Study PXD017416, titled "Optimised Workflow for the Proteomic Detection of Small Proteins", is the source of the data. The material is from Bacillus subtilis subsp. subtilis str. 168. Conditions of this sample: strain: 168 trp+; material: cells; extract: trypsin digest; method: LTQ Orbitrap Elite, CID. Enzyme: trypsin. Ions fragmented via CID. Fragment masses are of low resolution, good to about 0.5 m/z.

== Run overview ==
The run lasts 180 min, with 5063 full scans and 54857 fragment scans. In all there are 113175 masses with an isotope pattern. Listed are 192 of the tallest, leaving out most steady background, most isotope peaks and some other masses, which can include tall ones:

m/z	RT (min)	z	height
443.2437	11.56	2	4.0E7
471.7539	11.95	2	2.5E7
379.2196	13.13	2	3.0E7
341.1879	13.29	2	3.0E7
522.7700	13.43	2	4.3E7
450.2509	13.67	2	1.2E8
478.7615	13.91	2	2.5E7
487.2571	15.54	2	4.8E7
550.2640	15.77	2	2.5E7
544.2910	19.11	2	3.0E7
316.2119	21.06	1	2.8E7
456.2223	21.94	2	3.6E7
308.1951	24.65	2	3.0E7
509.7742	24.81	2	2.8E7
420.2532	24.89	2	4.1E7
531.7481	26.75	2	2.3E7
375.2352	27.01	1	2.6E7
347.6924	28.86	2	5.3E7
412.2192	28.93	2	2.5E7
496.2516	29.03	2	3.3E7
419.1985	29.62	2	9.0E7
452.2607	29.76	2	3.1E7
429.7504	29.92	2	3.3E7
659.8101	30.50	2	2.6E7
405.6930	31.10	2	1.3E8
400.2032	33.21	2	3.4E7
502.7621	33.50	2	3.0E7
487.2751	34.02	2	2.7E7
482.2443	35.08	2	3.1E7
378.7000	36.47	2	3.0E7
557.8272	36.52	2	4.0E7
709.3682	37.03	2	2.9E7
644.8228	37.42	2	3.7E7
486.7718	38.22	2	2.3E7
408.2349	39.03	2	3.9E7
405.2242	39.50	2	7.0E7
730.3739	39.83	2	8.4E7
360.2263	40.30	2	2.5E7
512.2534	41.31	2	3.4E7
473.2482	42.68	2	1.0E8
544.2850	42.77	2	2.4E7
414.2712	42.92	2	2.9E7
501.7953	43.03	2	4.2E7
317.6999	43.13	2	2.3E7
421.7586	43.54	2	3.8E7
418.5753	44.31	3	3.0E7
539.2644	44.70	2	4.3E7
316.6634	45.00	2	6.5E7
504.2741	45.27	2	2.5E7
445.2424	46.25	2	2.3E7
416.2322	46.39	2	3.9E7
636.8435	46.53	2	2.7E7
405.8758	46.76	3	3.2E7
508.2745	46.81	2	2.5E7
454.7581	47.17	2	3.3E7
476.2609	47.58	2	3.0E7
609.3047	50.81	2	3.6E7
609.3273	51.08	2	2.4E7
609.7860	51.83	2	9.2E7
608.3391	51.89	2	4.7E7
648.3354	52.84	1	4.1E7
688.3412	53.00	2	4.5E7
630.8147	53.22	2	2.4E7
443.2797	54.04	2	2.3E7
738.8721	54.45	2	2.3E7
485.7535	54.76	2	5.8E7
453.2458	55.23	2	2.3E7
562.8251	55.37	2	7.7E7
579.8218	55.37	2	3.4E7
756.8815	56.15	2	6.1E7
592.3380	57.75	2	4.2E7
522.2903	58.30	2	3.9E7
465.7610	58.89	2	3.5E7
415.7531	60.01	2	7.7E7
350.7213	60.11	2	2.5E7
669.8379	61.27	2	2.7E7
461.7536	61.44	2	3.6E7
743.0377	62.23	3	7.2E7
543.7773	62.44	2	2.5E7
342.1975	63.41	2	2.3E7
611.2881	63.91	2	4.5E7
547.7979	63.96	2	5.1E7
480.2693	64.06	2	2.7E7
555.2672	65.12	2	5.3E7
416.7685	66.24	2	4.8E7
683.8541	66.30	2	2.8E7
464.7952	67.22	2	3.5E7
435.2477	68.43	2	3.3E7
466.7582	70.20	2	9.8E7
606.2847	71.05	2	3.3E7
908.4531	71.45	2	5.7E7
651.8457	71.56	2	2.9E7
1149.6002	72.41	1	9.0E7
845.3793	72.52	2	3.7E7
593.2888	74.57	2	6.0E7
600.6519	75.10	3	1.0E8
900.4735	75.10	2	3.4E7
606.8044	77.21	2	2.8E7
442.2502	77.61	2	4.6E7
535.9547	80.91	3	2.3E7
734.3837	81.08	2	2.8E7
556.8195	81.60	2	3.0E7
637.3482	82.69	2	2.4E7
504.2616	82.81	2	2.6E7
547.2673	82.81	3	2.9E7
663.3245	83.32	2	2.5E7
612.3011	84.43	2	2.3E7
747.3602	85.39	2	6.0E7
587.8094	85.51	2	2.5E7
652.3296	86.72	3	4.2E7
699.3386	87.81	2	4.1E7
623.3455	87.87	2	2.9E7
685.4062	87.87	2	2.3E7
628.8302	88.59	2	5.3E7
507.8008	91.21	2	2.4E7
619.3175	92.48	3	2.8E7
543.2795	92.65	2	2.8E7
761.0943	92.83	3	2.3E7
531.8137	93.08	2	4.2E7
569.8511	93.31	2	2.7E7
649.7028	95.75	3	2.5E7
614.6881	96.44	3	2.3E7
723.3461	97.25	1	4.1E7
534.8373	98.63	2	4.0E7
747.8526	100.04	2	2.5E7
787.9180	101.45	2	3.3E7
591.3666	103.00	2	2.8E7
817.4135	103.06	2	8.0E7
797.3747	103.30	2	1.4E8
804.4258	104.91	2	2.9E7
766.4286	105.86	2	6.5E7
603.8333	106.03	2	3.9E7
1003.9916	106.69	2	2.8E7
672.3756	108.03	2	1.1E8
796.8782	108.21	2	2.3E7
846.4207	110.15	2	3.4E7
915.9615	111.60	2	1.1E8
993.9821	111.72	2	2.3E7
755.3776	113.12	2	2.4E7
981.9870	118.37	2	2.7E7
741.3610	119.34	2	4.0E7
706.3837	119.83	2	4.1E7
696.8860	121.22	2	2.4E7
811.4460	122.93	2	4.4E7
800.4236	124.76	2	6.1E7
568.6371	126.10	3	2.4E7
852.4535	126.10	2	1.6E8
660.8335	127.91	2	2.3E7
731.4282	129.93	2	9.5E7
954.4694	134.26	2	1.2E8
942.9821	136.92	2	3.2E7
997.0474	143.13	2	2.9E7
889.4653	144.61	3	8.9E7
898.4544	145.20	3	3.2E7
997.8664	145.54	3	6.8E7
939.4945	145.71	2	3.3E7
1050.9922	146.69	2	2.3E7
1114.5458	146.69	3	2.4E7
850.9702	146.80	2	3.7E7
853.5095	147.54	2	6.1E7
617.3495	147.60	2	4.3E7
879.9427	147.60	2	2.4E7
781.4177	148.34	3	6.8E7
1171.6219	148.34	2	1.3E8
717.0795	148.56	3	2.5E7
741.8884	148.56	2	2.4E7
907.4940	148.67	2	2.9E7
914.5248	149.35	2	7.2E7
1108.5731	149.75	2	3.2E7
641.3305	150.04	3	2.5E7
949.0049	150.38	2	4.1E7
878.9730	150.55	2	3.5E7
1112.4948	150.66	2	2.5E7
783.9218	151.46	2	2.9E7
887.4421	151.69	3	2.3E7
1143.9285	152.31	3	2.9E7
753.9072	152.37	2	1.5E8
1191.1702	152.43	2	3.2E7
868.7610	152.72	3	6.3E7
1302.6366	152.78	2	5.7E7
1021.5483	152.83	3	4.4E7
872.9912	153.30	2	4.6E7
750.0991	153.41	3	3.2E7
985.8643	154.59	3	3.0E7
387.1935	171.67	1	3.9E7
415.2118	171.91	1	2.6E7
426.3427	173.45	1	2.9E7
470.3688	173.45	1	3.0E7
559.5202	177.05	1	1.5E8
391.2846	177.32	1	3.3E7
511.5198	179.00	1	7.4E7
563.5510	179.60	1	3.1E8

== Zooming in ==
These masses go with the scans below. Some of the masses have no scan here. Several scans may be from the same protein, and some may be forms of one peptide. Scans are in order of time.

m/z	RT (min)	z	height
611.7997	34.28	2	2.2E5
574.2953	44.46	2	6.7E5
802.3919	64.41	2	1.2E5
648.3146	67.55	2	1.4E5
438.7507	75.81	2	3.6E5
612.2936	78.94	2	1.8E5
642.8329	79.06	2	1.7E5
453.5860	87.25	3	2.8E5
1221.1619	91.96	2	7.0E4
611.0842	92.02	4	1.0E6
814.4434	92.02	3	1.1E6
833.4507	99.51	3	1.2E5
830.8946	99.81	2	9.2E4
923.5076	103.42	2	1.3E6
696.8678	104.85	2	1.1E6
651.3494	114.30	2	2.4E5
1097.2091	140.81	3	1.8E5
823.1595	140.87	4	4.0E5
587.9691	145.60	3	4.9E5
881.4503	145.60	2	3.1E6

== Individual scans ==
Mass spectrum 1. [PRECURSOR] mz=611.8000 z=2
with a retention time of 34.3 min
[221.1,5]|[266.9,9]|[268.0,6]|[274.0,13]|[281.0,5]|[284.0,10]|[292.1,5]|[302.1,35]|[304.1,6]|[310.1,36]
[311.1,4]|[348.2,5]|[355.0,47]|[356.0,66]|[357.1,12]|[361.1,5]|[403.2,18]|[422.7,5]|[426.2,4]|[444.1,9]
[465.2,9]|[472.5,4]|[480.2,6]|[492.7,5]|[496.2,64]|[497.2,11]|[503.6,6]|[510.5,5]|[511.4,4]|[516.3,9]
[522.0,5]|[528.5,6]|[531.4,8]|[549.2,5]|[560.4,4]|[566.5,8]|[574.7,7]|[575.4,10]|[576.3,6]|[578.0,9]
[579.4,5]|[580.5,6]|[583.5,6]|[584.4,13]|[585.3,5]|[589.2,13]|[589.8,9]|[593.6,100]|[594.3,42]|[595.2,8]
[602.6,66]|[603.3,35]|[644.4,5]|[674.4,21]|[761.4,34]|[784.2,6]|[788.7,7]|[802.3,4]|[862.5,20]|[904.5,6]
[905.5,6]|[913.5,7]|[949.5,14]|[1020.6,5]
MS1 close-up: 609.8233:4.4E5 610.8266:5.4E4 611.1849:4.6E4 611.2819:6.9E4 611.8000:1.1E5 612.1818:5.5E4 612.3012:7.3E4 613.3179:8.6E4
Assignments:
y2 +ER 304.1
y3 +V 403.2
y4 +I 516.3
y6 +AS 674.4
y7 +S 761.4
y8 +T 862.5
y9 +S 949.5
y10 +A 1020.6
b3 +SDA 274.0
b4 +S 361.1
b6 +TS 549.2
b5-H2O 444.1
b9-H2O 802.3
precursor-H2O^2 602.6
Candidates:
* SDASTSASIVER: near certain
From: Putative N-acetylmuramoyl-L-alanine amidase YrvJ (yrvJ, O32041)

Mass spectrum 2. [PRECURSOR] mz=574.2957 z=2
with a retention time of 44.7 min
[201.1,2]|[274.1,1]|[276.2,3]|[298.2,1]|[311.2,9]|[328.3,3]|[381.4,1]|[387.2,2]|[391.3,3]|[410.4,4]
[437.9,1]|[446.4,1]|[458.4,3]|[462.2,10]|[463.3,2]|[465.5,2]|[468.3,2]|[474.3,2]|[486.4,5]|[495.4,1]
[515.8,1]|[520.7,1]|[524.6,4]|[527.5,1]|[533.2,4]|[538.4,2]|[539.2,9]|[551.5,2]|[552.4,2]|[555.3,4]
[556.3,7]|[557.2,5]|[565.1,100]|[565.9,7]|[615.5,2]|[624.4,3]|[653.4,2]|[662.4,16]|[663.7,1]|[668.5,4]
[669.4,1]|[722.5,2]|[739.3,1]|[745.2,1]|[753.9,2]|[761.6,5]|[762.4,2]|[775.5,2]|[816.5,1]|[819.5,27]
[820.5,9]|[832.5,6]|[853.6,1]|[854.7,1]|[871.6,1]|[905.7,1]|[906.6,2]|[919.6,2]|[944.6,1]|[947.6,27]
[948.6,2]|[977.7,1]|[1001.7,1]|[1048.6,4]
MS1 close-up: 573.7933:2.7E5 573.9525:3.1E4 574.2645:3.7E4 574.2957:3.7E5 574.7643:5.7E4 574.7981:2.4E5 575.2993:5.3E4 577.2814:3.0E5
Assignments:
y2 +EK 276.2
y6 662.4
y7 +I 775.5
y8 +G 832.5
y9 +D 947.6
y9^2 474.3
y10 +T 1048.6
b2 +VT 201.1
b5 +DGI 486.4
b5-H2O 468.3
a5 458.4
precursor-H2O^2 565.1
y9 M+1 948.6
Candidates:
* VTDGIESGLEK: near certain
From: Putative N-acetylmuramoyl-L-alanine amidase YrvJ (yrvJ, O32041)

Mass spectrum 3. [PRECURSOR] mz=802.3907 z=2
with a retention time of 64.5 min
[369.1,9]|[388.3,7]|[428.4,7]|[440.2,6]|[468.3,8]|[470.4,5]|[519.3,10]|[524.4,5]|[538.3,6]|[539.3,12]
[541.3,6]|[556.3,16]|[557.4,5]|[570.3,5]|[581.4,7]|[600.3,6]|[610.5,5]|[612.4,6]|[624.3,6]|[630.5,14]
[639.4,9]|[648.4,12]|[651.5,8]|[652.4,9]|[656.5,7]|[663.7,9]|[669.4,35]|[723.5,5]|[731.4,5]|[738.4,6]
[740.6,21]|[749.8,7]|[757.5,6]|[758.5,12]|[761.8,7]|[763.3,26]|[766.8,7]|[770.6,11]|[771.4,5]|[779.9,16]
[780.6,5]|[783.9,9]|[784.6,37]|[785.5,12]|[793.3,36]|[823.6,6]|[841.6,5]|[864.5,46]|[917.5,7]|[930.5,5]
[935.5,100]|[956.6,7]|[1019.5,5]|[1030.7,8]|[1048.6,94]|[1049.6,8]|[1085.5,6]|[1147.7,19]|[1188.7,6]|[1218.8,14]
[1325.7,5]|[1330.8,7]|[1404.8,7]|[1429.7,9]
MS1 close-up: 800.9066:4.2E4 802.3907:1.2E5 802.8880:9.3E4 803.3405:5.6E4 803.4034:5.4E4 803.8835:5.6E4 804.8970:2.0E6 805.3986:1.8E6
Assignments:
y3 +NVR 388.3
y4 +M 519.3
y5 +E 648.4
y6 +D 763.3
y7 +T 864.5
y8 +A 935.5
y8^2 468.3
y9 +I 1048.6
y10 +V 1147.7
y11 +A 1218.8
y13 +GE 1404.8
b6 556.3
b7 +I 669.4
b8 +A 740.6
b9 +T 841.6
b10 +D 956.6
b11 +E 1085.5
b14 +MNV 1429.7
y8-H2O 917.5
b4-NH3 369.1
b5-NH3 440.2
b6-H2O 538.3
b6-NH3 539.3
b7-H2O 651.5
b7-NH3 652.4
b8-NH3 723.5
b9-H2O 823.6
a12 1188.7
precursor-H2O^2 793.3
b6 M+1 557.4
y9 M+1 1049.6
Candidates:
* AQGEAVIATDEMNVR: near certain
From: Putative N-acetylmuramoyl-L-alanine amidase YrvJ (yrvJ, O32041)

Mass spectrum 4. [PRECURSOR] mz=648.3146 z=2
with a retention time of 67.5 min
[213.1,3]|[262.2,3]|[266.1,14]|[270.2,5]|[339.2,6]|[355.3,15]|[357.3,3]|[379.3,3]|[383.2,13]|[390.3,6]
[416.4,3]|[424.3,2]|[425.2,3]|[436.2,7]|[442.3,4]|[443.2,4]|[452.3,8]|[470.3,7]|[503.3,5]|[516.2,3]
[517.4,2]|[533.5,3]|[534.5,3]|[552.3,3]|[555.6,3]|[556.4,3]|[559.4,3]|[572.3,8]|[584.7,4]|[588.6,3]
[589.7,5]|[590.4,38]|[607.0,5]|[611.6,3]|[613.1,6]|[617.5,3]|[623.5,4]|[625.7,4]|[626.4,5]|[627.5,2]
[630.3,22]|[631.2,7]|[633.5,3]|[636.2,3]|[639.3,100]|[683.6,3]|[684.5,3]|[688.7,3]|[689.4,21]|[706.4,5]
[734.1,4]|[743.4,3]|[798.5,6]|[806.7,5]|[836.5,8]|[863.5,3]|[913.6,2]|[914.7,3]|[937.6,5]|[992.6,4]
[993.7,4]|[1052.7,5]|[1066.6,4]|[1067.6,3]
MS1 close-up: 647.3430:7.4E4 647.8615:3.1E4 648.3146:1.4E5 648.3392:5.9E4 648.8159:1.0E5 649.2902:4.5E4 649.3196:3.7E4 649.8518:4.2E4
Assignments:
y2 +SR 262.2
y3 +Q 390.3
y4 +L 503.3
y5 +S 590.4
y6 +V 689.4
y7 +F 836.5
y8 +T 937.6
b6 706.4
y5-H2O 572.3
precursor-H2O^2 639.3
Candidates:
* QDDTFVSLQSR: near certain
From: Putative N-acetylmuramoyl-L-alanine amidase YrvJ (yrvJ, O32041)

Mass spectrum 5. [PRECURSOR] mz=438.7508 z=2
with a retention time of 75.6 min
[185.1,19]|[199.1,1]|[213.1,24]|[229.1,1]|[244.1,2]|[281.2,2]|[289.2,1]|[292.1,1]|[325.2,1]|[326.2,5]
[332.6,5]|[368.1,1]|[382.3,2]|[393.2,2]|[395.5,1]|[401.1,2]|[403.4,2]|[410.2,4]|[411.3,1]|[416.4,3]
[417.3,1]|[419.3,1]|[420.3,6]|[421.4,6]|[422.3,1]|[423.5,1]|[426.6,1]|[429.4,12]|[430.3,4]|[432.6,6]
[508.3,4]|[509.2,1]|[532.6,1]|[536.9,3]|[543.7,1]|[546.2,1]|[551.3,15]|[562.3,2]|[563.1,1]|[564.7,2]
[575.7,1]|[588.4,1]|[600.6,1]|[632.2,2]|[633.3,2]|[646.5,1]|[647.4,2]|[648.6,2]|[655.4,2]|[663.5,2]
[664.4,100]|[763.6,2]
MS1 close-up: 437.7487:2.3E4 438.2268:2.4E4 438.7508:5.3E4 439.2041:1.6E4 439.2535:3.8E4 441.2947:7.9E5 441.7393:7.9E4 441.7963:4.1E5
Assignments:
y4 551.3
y5 +I 664.4
y5^2 332.6
y6^2 +V 382.3
b2 +LV 213.1
b3 +I 326.2
a2 185.1
precursor-H2O^2 429.4
Candidates:
* LVIDFNR: very likely
From: Uncharacterized membrane protein YuiD (yuiD, O32107)

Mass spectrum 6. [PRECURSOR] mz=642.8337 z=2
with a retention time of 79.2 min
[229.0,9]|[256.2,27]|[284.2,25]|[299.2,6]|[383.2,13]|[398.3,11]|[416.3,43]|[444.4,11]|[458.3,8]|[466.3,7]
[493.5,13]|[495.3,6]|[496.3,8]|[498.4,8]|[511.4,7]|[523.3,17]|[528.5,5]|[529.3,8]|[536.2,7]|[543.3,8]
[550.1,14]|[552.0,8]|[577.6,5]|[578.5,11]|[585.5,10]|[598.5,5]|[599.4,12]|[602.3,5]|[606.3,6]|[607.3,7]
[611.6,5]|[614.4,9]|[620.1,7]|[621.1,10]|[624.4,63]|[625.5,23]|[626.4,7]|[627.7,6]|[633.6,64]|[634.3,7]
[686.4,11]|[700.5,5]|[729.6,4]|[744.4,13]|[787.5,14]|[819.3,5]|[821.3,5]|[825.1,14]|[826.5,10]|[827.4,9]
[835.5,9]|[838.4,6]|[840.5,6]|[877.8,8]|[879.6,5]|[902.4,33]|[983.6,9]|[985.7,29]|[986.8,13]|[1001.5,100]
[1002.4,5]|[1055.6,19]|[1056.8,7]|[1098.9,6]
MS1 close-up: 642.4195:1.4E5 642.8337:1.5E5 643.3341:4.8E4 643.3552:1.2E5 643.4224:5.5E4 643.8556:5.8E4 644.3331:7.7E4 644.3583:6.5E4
Assignments:
y4 466.3
y5 +G 523.3
y6 +Y 686.4
y7 +T 787.5
y8 +D 902.4
y9 +V 1001.5
b2 +[+57.0215]-II 284.2
b3 +V 383.2
b4 +D 498.4
b5 +T 599.4
b7 +YG 819.3
y9-H2O 983.6
b6-H2O 744.4
a2 256.2
precursor-H2O^2 633.6
y9 M+1 1002.4
Candidates:
* [+57.0215]-IIVDTYGGYAR: likely
From: S-adenosylmethionine synthase (metK, P54419), if the peptide is right

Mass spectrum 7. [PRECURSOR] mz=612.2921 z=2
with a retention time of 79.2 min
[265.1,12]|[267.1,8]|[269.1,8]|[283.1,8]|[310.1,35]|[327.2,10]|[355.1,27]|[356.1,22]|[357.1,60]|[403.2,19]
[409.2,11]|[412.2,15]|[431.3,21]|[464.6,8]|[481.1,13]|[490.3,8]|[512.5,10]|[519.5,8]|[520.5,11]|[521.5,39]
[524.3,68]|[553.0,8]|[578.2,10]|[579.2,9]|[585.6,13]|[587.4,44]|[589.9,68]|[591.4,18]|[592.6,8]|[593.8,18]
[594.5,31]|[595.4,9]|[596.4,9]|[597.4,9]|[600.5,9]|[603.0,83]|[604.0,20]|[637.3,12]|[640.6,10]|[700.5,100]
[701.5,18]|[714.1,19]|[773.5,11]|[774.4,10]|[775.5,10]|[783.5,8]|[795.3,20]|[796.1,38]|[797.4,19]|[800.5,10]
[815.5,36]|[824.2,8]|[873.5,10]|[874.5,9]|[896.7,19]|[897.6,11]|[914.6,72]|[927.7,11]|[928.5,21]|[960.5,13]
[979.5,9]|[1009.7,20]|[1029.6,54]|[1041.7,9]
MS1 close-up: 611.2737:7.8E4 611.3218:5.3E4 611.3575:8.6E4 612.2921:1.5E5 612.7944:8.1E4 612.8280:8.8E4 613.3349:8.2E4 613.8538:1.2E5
Assignments:
y3 +WER 490.3
y4 +P 587.4
y5 +L 700.5
y6 +D 815.5
y7 +V 914.6
y8 +D 1029.6
b2 +[+57.0215]-HD 310.1
b3 +V 409.2
b4 +D 524.3
b5 +L 637.3
y6-H2O 797.4
precursor-H2O^2 603.0
y5 M+1 701.5
Candidates:
* [+57.0215]-HDVDLPWER: toss-up
* H[+57.0215]DVDLPWER: long shot
The fragments leave the site open.
From: S-adenosylmethionine synthase (metK, P54419)

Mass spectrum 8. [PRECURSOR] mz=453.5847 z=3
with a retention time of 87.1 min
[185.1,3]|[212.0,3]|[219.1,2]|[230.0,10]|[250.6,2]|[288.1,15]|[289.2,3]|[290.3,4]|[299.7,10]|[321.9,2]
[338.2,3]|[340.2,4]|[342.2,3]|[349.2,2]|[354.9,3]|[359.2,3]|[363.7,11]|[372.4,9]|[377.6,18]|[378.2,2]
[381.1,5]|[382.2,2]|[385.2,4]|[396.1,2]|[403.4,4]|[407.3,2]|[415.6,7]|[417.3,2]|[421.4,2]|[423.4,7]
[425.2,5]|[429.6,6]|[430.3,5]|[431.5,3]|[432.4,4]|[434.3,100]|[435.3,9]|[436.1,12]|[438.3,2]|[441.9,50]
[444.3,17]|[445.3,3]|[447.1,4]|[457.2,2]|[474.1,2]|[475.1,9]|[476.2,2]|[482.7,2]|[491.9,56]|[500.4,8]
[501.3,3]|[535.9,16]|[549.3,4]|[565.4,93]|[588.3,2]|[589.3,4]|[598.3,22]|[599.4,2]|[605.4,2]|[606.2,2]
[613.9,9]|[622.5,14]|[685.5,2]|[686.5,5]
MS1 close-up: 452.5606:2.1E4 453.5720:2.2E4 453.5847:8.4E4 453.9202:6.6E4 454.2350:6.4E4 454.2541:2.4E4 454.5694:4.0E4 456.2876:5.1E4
Assignments:
y4 430.3
y6 +PA 598.3
y6^2 299.7
y8^2 +LR 434.3
y9^2 +D 491.9
y10^2 +F 565.4
y11^2 +N 622.5
b2 +N[+0.9840]N 230.0
b2-H2O 212.0
b4-H2O 474.1
b4-NH3 475.1
y10^3 or y7^2 377.6
b4-NH3 M+1 476.2
y6 M+1 599.4
Candidates:
* N[+0.9840]NFDLRPAGIIK: toss-up
* NN[+0.9840]FDLRPAGIIK: toss-up
The fragments leave the site open.
From: S-adenosylmethionine synthase (metK, P54419)

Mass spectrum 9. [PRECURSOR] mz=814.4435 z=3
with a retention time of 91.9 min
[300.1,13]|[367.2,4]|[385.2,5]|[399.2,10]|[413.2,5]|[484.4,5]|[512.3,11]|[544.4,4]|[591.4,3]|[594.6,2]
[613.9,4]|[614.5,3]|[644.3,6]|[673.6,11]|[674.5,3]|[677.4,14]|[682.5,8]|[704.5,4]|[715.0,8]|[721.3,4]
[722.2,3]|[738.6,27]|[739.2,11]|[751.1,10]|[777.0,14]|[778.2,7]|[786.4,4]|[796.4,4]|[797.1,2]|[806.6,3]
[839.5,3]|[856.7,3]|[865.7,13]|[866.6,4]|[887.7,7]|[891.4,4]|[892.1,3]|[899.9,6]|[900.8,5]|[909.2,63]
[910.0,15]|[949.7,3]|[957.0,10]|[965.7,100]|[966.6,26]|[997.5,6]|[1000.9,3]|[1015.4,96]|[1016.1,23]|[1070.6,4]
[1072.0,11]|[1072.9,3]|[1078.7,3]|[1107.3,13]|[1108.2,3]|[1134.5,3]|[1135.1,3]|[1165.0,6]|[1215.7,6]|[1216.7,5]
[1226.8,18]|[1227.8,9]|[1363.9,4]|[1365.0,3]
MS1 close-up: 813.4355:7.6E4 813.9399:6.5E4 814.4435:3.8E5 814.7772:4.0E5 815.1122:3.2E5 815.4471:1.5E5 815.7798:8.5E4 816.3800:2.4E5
Assignments:
y4 544.4
y5 +E 673.6
y6 +L 786.4
y7 +T 887.7
y10 +PEI 1226.8
y10^2 613.9
y11 +H 1363.9
y11^2 682.5
y12^2 +H 751.1
y14^2 +TQ 865.7
y15^2 +S 909.2
y16^2 +I 965.7
y17^2 +V 1015.4
y17^3 677.4
y18^2 +I 1072.0
y18^3 715.0
y19^2 +A 1107.3
y19^3 738.6
y20^2 +D 1165.0
y20^3 777.0
b3 +IDA 300.1
b4 +I 413.2
b5 +V 512.3
b10 1078.7
b11 +H 1215.7
b17^2 949.7
y3-NH3 399.2
y5 M+1 674.5
b11 M+1 1216.7
y10 M+1 1227.8
y11 M+1 1365.0
Candidates:
* IDAIVISTQHHPEITLEQIQR: near certain
From: S-adenosylmethionine synthase (metK, P54419)

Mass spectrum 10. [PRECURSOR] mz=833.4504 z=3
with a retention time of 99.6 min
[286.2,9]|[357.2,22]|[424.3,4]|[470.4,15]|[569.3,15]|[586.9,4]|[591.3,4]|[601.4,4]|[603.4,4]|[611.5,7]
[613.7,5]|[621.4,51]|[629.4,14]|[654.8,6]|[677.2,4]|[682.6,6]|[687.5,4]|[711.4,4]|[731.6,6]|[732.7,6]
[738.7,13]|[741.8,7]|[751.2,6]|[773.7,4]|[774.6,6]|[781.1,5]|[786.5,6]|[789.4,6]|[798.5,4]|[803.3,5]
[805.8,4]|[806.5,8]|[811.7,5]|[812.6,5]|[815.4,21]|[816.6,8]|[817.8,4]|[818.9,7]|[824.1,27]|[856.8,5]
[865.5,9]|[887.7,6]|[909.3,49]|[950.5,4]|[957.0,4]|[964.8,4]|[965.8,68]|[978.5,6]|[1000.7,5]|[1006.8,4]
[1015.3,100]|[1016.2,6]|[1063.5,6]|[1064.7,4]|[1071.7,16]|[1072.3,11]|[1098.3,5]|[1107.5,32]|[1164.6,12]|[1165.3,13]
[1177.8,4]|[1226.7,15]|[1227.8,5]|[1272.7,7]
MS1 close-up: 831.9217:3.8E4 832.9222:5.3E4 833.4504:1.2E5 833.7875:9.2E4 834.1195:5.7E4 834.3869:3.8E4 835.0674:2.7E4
Relative to scan 9, this peptide measures about 57.02 Da heavier. The peaks in common include scan 9's y14^2, y15^2, y16^2, y17^2, y18^2, y19^2, y19^3 and y20^2. Shifted by that mass: scan 9's b3 to 357.2, b4 to 470.4, b5 to 569.3, b11 to 1272.7.
Assignments:
y6 786.5
y7 +T 887.7
y8 +I 1000.7
y10 +PE 1226.7
y12^2 +HH 751.2
y13^2 +Q 815.4
y14^2 +T 865.5
y15^2 +S 909.3
y16^2 +I 965.8
y17^2 +V 1015.3
y18^2 +I 1071.7
y19^2 +A 1107.5
y19^3 738.7
y20^2 +D 1164.6
b2 +[+57.0215]-ID 286.2
b3 +A 357.2
b4 +I 470.4
b5 +V 569.3
b11 1272.7
y10 M+1 1227.8
Candidates:
* [+57.0215]-IDAIVISTQHHPEITLEQIQR: very likely
From: S-adenosylmethionine synthase (metK, P54419)

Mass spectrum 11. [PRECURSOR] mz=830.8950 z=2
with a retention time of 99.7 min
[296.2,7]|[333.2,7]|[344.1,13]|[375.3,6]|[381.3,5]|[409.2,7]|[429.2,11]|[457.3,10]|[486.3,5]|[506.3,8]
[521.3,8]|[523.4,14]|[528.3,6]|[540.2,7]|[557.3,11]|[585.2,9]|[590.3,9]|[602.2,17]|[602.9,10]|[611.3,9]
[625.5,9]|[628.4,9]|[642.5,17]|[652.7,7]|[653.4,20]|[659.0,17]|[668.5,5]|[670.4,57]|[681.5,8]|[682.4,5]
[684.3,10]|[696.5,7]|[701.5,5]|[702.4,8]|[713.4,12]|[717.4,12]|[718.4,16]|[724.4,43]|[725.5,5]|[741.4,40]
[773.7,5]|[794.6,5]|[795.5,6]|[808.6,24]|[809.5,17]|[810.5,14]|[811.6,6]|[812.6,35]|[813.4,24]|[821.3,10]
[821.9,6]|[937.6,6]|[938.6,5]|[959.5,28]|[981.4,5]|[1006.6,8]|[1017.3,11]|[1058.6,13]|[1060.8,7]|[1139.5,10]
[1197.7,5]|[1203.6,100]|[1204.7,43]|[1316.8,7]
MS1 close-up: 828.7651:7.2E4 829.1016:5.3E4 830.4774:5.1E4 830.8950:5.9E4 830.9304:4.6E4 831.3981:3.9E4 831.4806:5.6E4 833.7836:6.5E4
Assignments:
y3 +GEK 333.2
y6 +LGS 590.3
y7 +Q 718.4
y9 +QI 959.5
y10 +V 1058.6
b6 702.4
y7-NH3 701.5
b5-H2O 585.2
b6-H2O 684.3
precursor-H2O^2 821.9
Candidates:
* EDGDWVQIQLGSGEK: likely
From: Putative N-acetylmuramoyl-L-alanine amidase YrvJ (yrvJ, O32041), if the peptide is right

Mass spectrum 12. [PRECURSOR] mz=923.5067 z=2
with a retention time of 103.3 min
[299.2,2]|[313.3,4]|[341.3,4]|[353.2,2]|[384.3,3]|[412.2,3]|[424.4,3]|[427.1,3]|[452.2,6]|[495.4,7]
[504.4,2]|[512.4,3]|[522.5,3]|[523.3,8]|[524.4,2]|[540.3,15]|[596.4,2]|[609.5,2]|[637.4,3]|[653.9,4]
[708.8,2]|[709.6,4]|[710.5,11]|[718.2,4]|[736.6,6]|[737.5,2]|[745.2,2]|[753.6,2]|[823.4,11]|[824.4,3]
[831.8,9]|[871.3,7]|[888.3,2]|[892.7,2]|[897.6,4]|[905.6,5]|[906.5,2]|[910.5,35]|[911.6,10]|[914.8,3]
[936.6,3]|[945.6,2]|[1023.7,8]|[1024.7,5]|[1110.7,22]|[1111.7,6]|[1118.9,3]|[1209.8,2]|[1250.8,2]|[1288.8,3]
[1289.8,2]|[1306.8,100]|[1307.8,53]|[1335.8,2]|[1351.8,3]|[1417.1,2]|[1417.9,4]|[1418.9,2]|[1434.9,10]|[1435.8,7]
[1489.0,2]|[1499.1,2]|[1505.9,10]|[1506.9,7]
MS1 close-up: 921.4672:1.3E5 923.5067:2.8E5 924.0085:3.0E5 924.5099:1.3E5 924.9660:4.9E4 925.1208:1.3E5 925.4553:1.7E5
Assignments:
y5 495.4
y6 +T 596.4
y7 +N 710.5
y9 +SI 910.5
y11 +SI 1110.7
y13 +PV 1306.8
y13^2 653.9
y14 +Q 1434.9
y14^2 718.2
y15 +A 1505.9
y15^2 753.6
y17^2 +GV 831.8
y18^2 +I 888.3
b4 341.3
b5 +A 412.2
b6 +Q 540.3
b7 +P 637.4
b8 +V 736.6
b10 +SI 936.6
b13 +SIN 1250.8
b14 +T 1351.8
b15 +F 1499.1
y13-H2O 1288.8
y14-NH3 1417.9
b6-H2O 522.5
b6-NH3 523.3
b12-H2O 1118.9
a4 313.3
a5 384.3
y8 or b9 823.4
y10 or b11 1023.7
precursor-H2O^2 914.8
b6-NH3 M+1 524.4
b8 M+1 737.5
y9 M+1 911.6
y11 M+1 1111.7
y13 M+1 1307.8
y14-NH3 M+1 1418.9
y14 M+1 1435.8
y15 M+1 1506.9
Candidates:
* AIGVAQPVSISINTFGSGK: near certain
From: S-adenosylmethionine synthase (metK, P54419)

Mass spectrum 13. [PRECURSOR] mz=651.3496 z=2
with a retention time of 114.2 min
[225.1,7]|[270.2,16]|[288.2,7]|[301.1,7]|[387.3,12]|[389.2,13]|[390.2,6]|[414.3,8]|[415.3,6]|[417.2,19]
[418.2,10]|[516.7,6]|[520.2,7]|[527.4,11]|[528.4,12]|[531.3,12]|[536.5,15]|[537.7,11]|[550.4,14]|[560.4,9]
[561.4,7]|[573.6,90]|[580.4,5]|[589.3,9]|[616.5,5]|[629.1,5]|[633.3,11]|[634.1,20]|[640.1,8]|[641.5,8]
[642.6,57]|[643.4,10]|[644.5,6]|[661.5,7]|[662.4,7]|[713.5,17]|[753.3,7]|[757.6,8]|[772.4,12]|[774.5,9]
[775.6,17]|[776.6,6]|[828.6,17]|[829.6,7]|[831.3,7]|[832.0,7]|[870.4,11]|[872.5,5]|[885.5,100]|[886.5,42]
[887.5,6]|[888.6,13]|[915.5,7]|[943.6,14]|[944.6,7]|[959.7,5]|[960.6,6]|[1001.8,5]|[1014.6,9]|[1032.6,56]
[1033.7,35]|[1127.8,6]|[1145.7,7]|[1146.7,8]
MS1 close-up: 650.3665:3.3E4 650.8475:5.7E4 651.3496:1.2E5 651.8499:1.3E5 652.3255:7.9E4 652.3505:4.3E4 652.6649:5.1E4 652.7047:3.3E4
Assignments:
y2 +LR 288.2
y3 +V 387.3
y4 +Y 550.4
y5 +Y 713.5
y6 +D 828.6
y7 +G 885.5
y8 +F 1032.6
y8^2 516.7
y9 +L 1145.7
y9^2 573.6
b3 +GVL 270.2
b4 +F 417.2
b6 +GD 589.3
b8 +YY 915.5
a4 389.2
b9 or y8-H2O 1014.6
precursor-H2O^2 642.6
y6 M+1 829.6
y7 M+1 886.5
y8 M+1 1033.7
Candidates:
* GVLFGDYYVLR: near certain
From: Putative N-acetylmuramoyl-L-alanine amidase YrvJ (yrvJ, O32041)

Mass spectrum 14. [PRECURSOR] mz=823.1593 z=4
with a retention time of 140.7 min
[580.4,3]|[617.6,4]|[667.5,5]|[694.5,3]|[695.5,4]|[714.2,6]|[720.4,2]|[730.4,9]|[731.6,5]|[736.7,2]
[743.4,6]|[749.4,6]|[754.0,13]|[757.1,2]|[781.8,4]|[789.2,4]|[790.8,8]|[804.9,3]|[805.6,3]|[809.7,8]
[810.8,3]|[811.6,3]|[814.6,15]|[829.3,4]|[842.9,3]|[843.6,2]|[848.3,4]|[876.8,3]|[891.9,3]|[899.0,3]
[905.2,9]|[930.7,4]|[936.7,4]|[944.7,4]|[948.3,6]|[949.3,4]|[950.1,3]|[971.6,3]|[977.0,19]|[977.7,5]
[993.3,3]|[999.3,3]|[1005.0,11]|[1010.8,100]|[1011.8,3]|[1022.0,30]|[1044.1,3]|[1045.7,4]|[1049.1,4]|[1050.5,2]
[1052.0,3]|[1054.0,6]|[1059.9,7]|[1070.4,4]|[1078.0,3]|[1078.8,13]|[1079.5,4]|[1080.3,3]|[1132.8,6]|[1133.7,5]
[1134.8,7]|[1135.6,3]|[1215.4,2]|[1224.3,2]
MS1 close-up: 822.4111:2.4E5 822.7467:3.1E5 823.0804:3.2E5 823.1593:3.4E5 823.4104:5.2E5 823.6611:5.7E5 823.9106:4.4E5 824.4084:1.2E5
Assignments:
y6 730.4
y7 +I 843.6
y9 +DS 1045.7
y24^3 905.2
y26^3 +SE 977.0
y27^3 or b27^3 1010.8
y6 M+1 731.6
Candidates:
* LFTSESVTEGHPDKIC[+57.0215]DQISDSILDEILK: very likely
From: S-adenosylmethionine synthase (metK, P54419)

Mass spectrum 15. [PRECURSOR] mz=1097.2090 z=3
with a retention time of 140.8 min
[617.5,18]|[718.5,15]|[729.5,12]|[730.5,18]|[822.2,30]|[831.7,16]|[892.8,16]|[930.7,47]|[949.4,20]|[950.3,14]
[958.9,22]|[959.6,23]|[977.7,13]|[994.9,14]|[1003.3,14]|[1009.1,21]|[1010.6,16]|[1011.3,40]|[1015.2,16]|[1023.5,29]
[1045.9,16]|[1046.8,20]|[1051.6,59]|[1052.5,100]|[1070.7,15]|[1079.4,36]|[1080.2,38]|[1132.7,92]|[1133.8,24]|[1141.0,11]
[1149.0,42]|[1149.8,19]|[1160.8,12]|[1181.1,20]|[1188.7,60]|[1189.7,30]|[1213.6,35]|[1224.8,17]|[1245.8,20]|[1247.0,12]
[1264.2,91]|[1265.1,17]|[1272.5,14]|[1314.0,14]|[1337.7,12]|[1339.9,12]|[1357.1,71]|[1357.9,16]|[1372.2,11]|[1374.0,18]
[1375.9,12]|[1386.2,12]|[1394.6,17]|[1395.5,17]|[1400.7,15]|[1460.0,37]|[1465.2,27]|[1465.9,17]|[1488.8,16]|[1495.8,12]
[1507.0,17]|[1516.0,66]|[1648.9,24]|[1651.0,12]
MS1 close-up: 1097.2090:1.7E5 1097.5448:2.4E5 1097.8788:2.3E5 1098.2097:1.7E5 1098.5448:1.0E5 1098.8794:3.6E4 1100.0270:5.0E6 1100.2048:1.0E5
Assignments:
y5 617.5
y6 +L 730.5
y8 +SI 930.7
y10 +SD 1132.7
y11 +I 1245.8
y13 +DQ 1488.8
y14 +C[+57.0215] 1648.9
y17^2 +DKI 1003.3
y20^2 +GHP 1149.0
y24^2 1357.1
b11 1188.7
b13 +PD 1400.7
b19^2 1079.4
b25^2 1394.6
b27^2 +EI 1516.0
b19-H2O^2 1070.7
b10 or y18^2 1051.6
b27-H2O^2 or y27-NH3^2 1507.0
y10 M+1 1133.8
b11 M+1 1189.7
y11 M+1 1247.0
Candidates:
* LFTSESVTEGHPDKIC[+57.0215]DQISDSILDEILK: near certain
From: S-adenosylmethionine synthase (metK, P54419)

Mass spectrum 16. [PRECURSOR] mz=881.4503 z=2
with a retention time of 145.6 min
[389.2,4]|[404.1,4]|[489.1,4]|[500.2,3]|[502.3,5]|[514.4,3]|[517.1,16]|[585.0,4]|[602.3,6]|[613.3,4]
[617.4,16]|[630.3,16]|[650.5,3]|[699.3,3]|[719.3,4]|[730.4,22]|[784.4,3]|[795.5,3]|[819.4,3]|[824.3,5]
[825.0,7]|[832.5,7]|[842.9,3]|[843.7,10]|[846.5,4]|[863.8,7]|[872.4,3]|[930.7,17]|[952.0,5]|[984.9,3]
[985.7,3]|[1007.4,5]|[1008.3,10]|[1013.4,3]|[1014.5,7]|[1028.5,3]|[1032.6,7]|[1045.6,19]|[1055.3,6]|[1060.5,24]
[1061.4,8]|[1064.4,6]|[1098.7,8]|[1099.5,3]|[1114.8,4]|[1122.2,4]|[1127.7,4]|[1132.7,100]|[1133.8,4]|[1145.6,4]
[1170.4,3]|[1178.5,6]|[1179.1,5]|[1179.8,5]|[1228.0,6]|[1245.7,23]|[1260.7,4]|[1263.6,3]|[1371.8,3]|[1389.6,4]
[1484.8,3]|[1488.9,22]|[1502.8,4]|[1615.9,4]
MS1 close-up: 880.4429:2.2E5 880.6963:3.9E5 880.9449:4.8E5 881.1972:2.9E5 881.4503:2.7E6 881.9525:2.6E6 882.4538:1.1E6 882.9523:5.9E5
Against scan 15, this peptide measures about 1527.72 Da lighter. The peaks in common include that scan's y5, y6, y8, y10, y11 and y13.
Assignments:
y4 502.3
y5 +D 617.4
y6 +L 730.4
y7 +I 843.7
y8 +S 930.7
y9 +D 1045.6
y10 +S 1132.7
y11 +I 1245.7
y13 +DQ 1488.9
y14^2 +C[+57.0215] 825.0
b3 +IC[+57.0215]D 389.2
b4 +Q 517.1
b5 +I 630.3
b7 +SD 832.5
b9 +SI 1032.6
b10 +L 1145.6
b11 +D 1260.7
b12 +E 1389.6
b13 +I 1502.8
b14 +L 1615.9
b4-NH3 500.2
b5-NH3 613.3
b6-H2O 699.3
b9-H2O 1014.5
b10-H2O 1127.7
b12-H2O 1371.8
b13-H2O 1484.8
a5 602.3
y10 M+1 1133.8
Candidates:
* IC[+57.0215]DQISDSILDEILK: near certain
From: S-adenosylmethionine synthase (metK, P54419)

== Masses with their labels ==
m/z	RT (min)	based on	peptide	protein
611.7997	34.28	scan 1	SDASTSASIVER	yrvJ
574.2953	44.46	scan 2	VTDGIESGLEK	yrvJ
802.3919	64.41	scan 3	AQGEAVIATDEMNVR	yrvJ
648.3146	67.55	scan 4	QDDTFVSLQSR	yrvJ
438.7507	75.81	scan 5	LVIDFNR	yuiD
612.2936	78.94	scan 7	[+57.0215]-HDVDLPWER (site uncertain)	metK
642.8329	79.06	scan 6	[+57.0215]-IIVDTYGGYAR (uncertain)	metK, if the peptide is right
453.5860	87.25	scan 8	N[+0.9840]NFDLRPAGIIK (site uncertain)	metK
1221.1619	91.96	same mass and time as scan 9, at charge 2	IDAIVISTQHHPEITLEQIQR	metK
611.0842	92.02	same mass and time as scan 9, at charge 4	IDAIVISTQHHPEITLEQIQR	metK
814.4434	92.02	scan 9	IDAIVISTQHHPEITLEQIQR	metK
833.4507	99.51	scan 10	[+57.0215]-IDAIVISTQHHPEITLEQIQR	metK
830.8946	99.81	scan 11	EDGDWVQIQLGSGEK (uncertain)	yrvJ, if the peptide is right
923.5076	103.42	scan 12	AIGVAQPVSISINTFGSGK	metK
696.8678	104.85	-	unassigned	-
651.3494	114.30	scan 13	GVLFGDYYVLR	yrvJ
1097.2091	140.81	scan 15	LFTSESVTEGHPDKIC[+57.0215]DQISDSILDEILK	metK
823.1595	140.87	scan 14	LFTSESVTEGHPDKIC[+57.0215]DQISDSILDEILK	metK
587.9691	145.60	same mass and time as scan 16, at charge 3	IC[+57.0215]DQISDSILDEILK	metK
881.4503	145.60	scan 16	IC[+57.0215]DQISDSILDEILK	metK

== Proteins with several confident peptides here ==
- Scans 1, 2, 3, 4 and 13: 5 peptides of Putative N-acetylmuramoyl-L-alanine amidase YrvJ (yrvJ, O32041). These scans cover residues 28-42, 272-283, 394-404, 463-473 and 505-515 of its 518 residues. Scan 11 may belong here too.
- Scans 7, 8, 9, 10, 12, 14, 15 and 16: 6 peptides of S-adenosylmethionine synthase (metK, P54419). These scans cover residues 7-35, 195-215, 316-334, 346-357 and 378-386 of its 400 residues. Scan 6 may belong here too.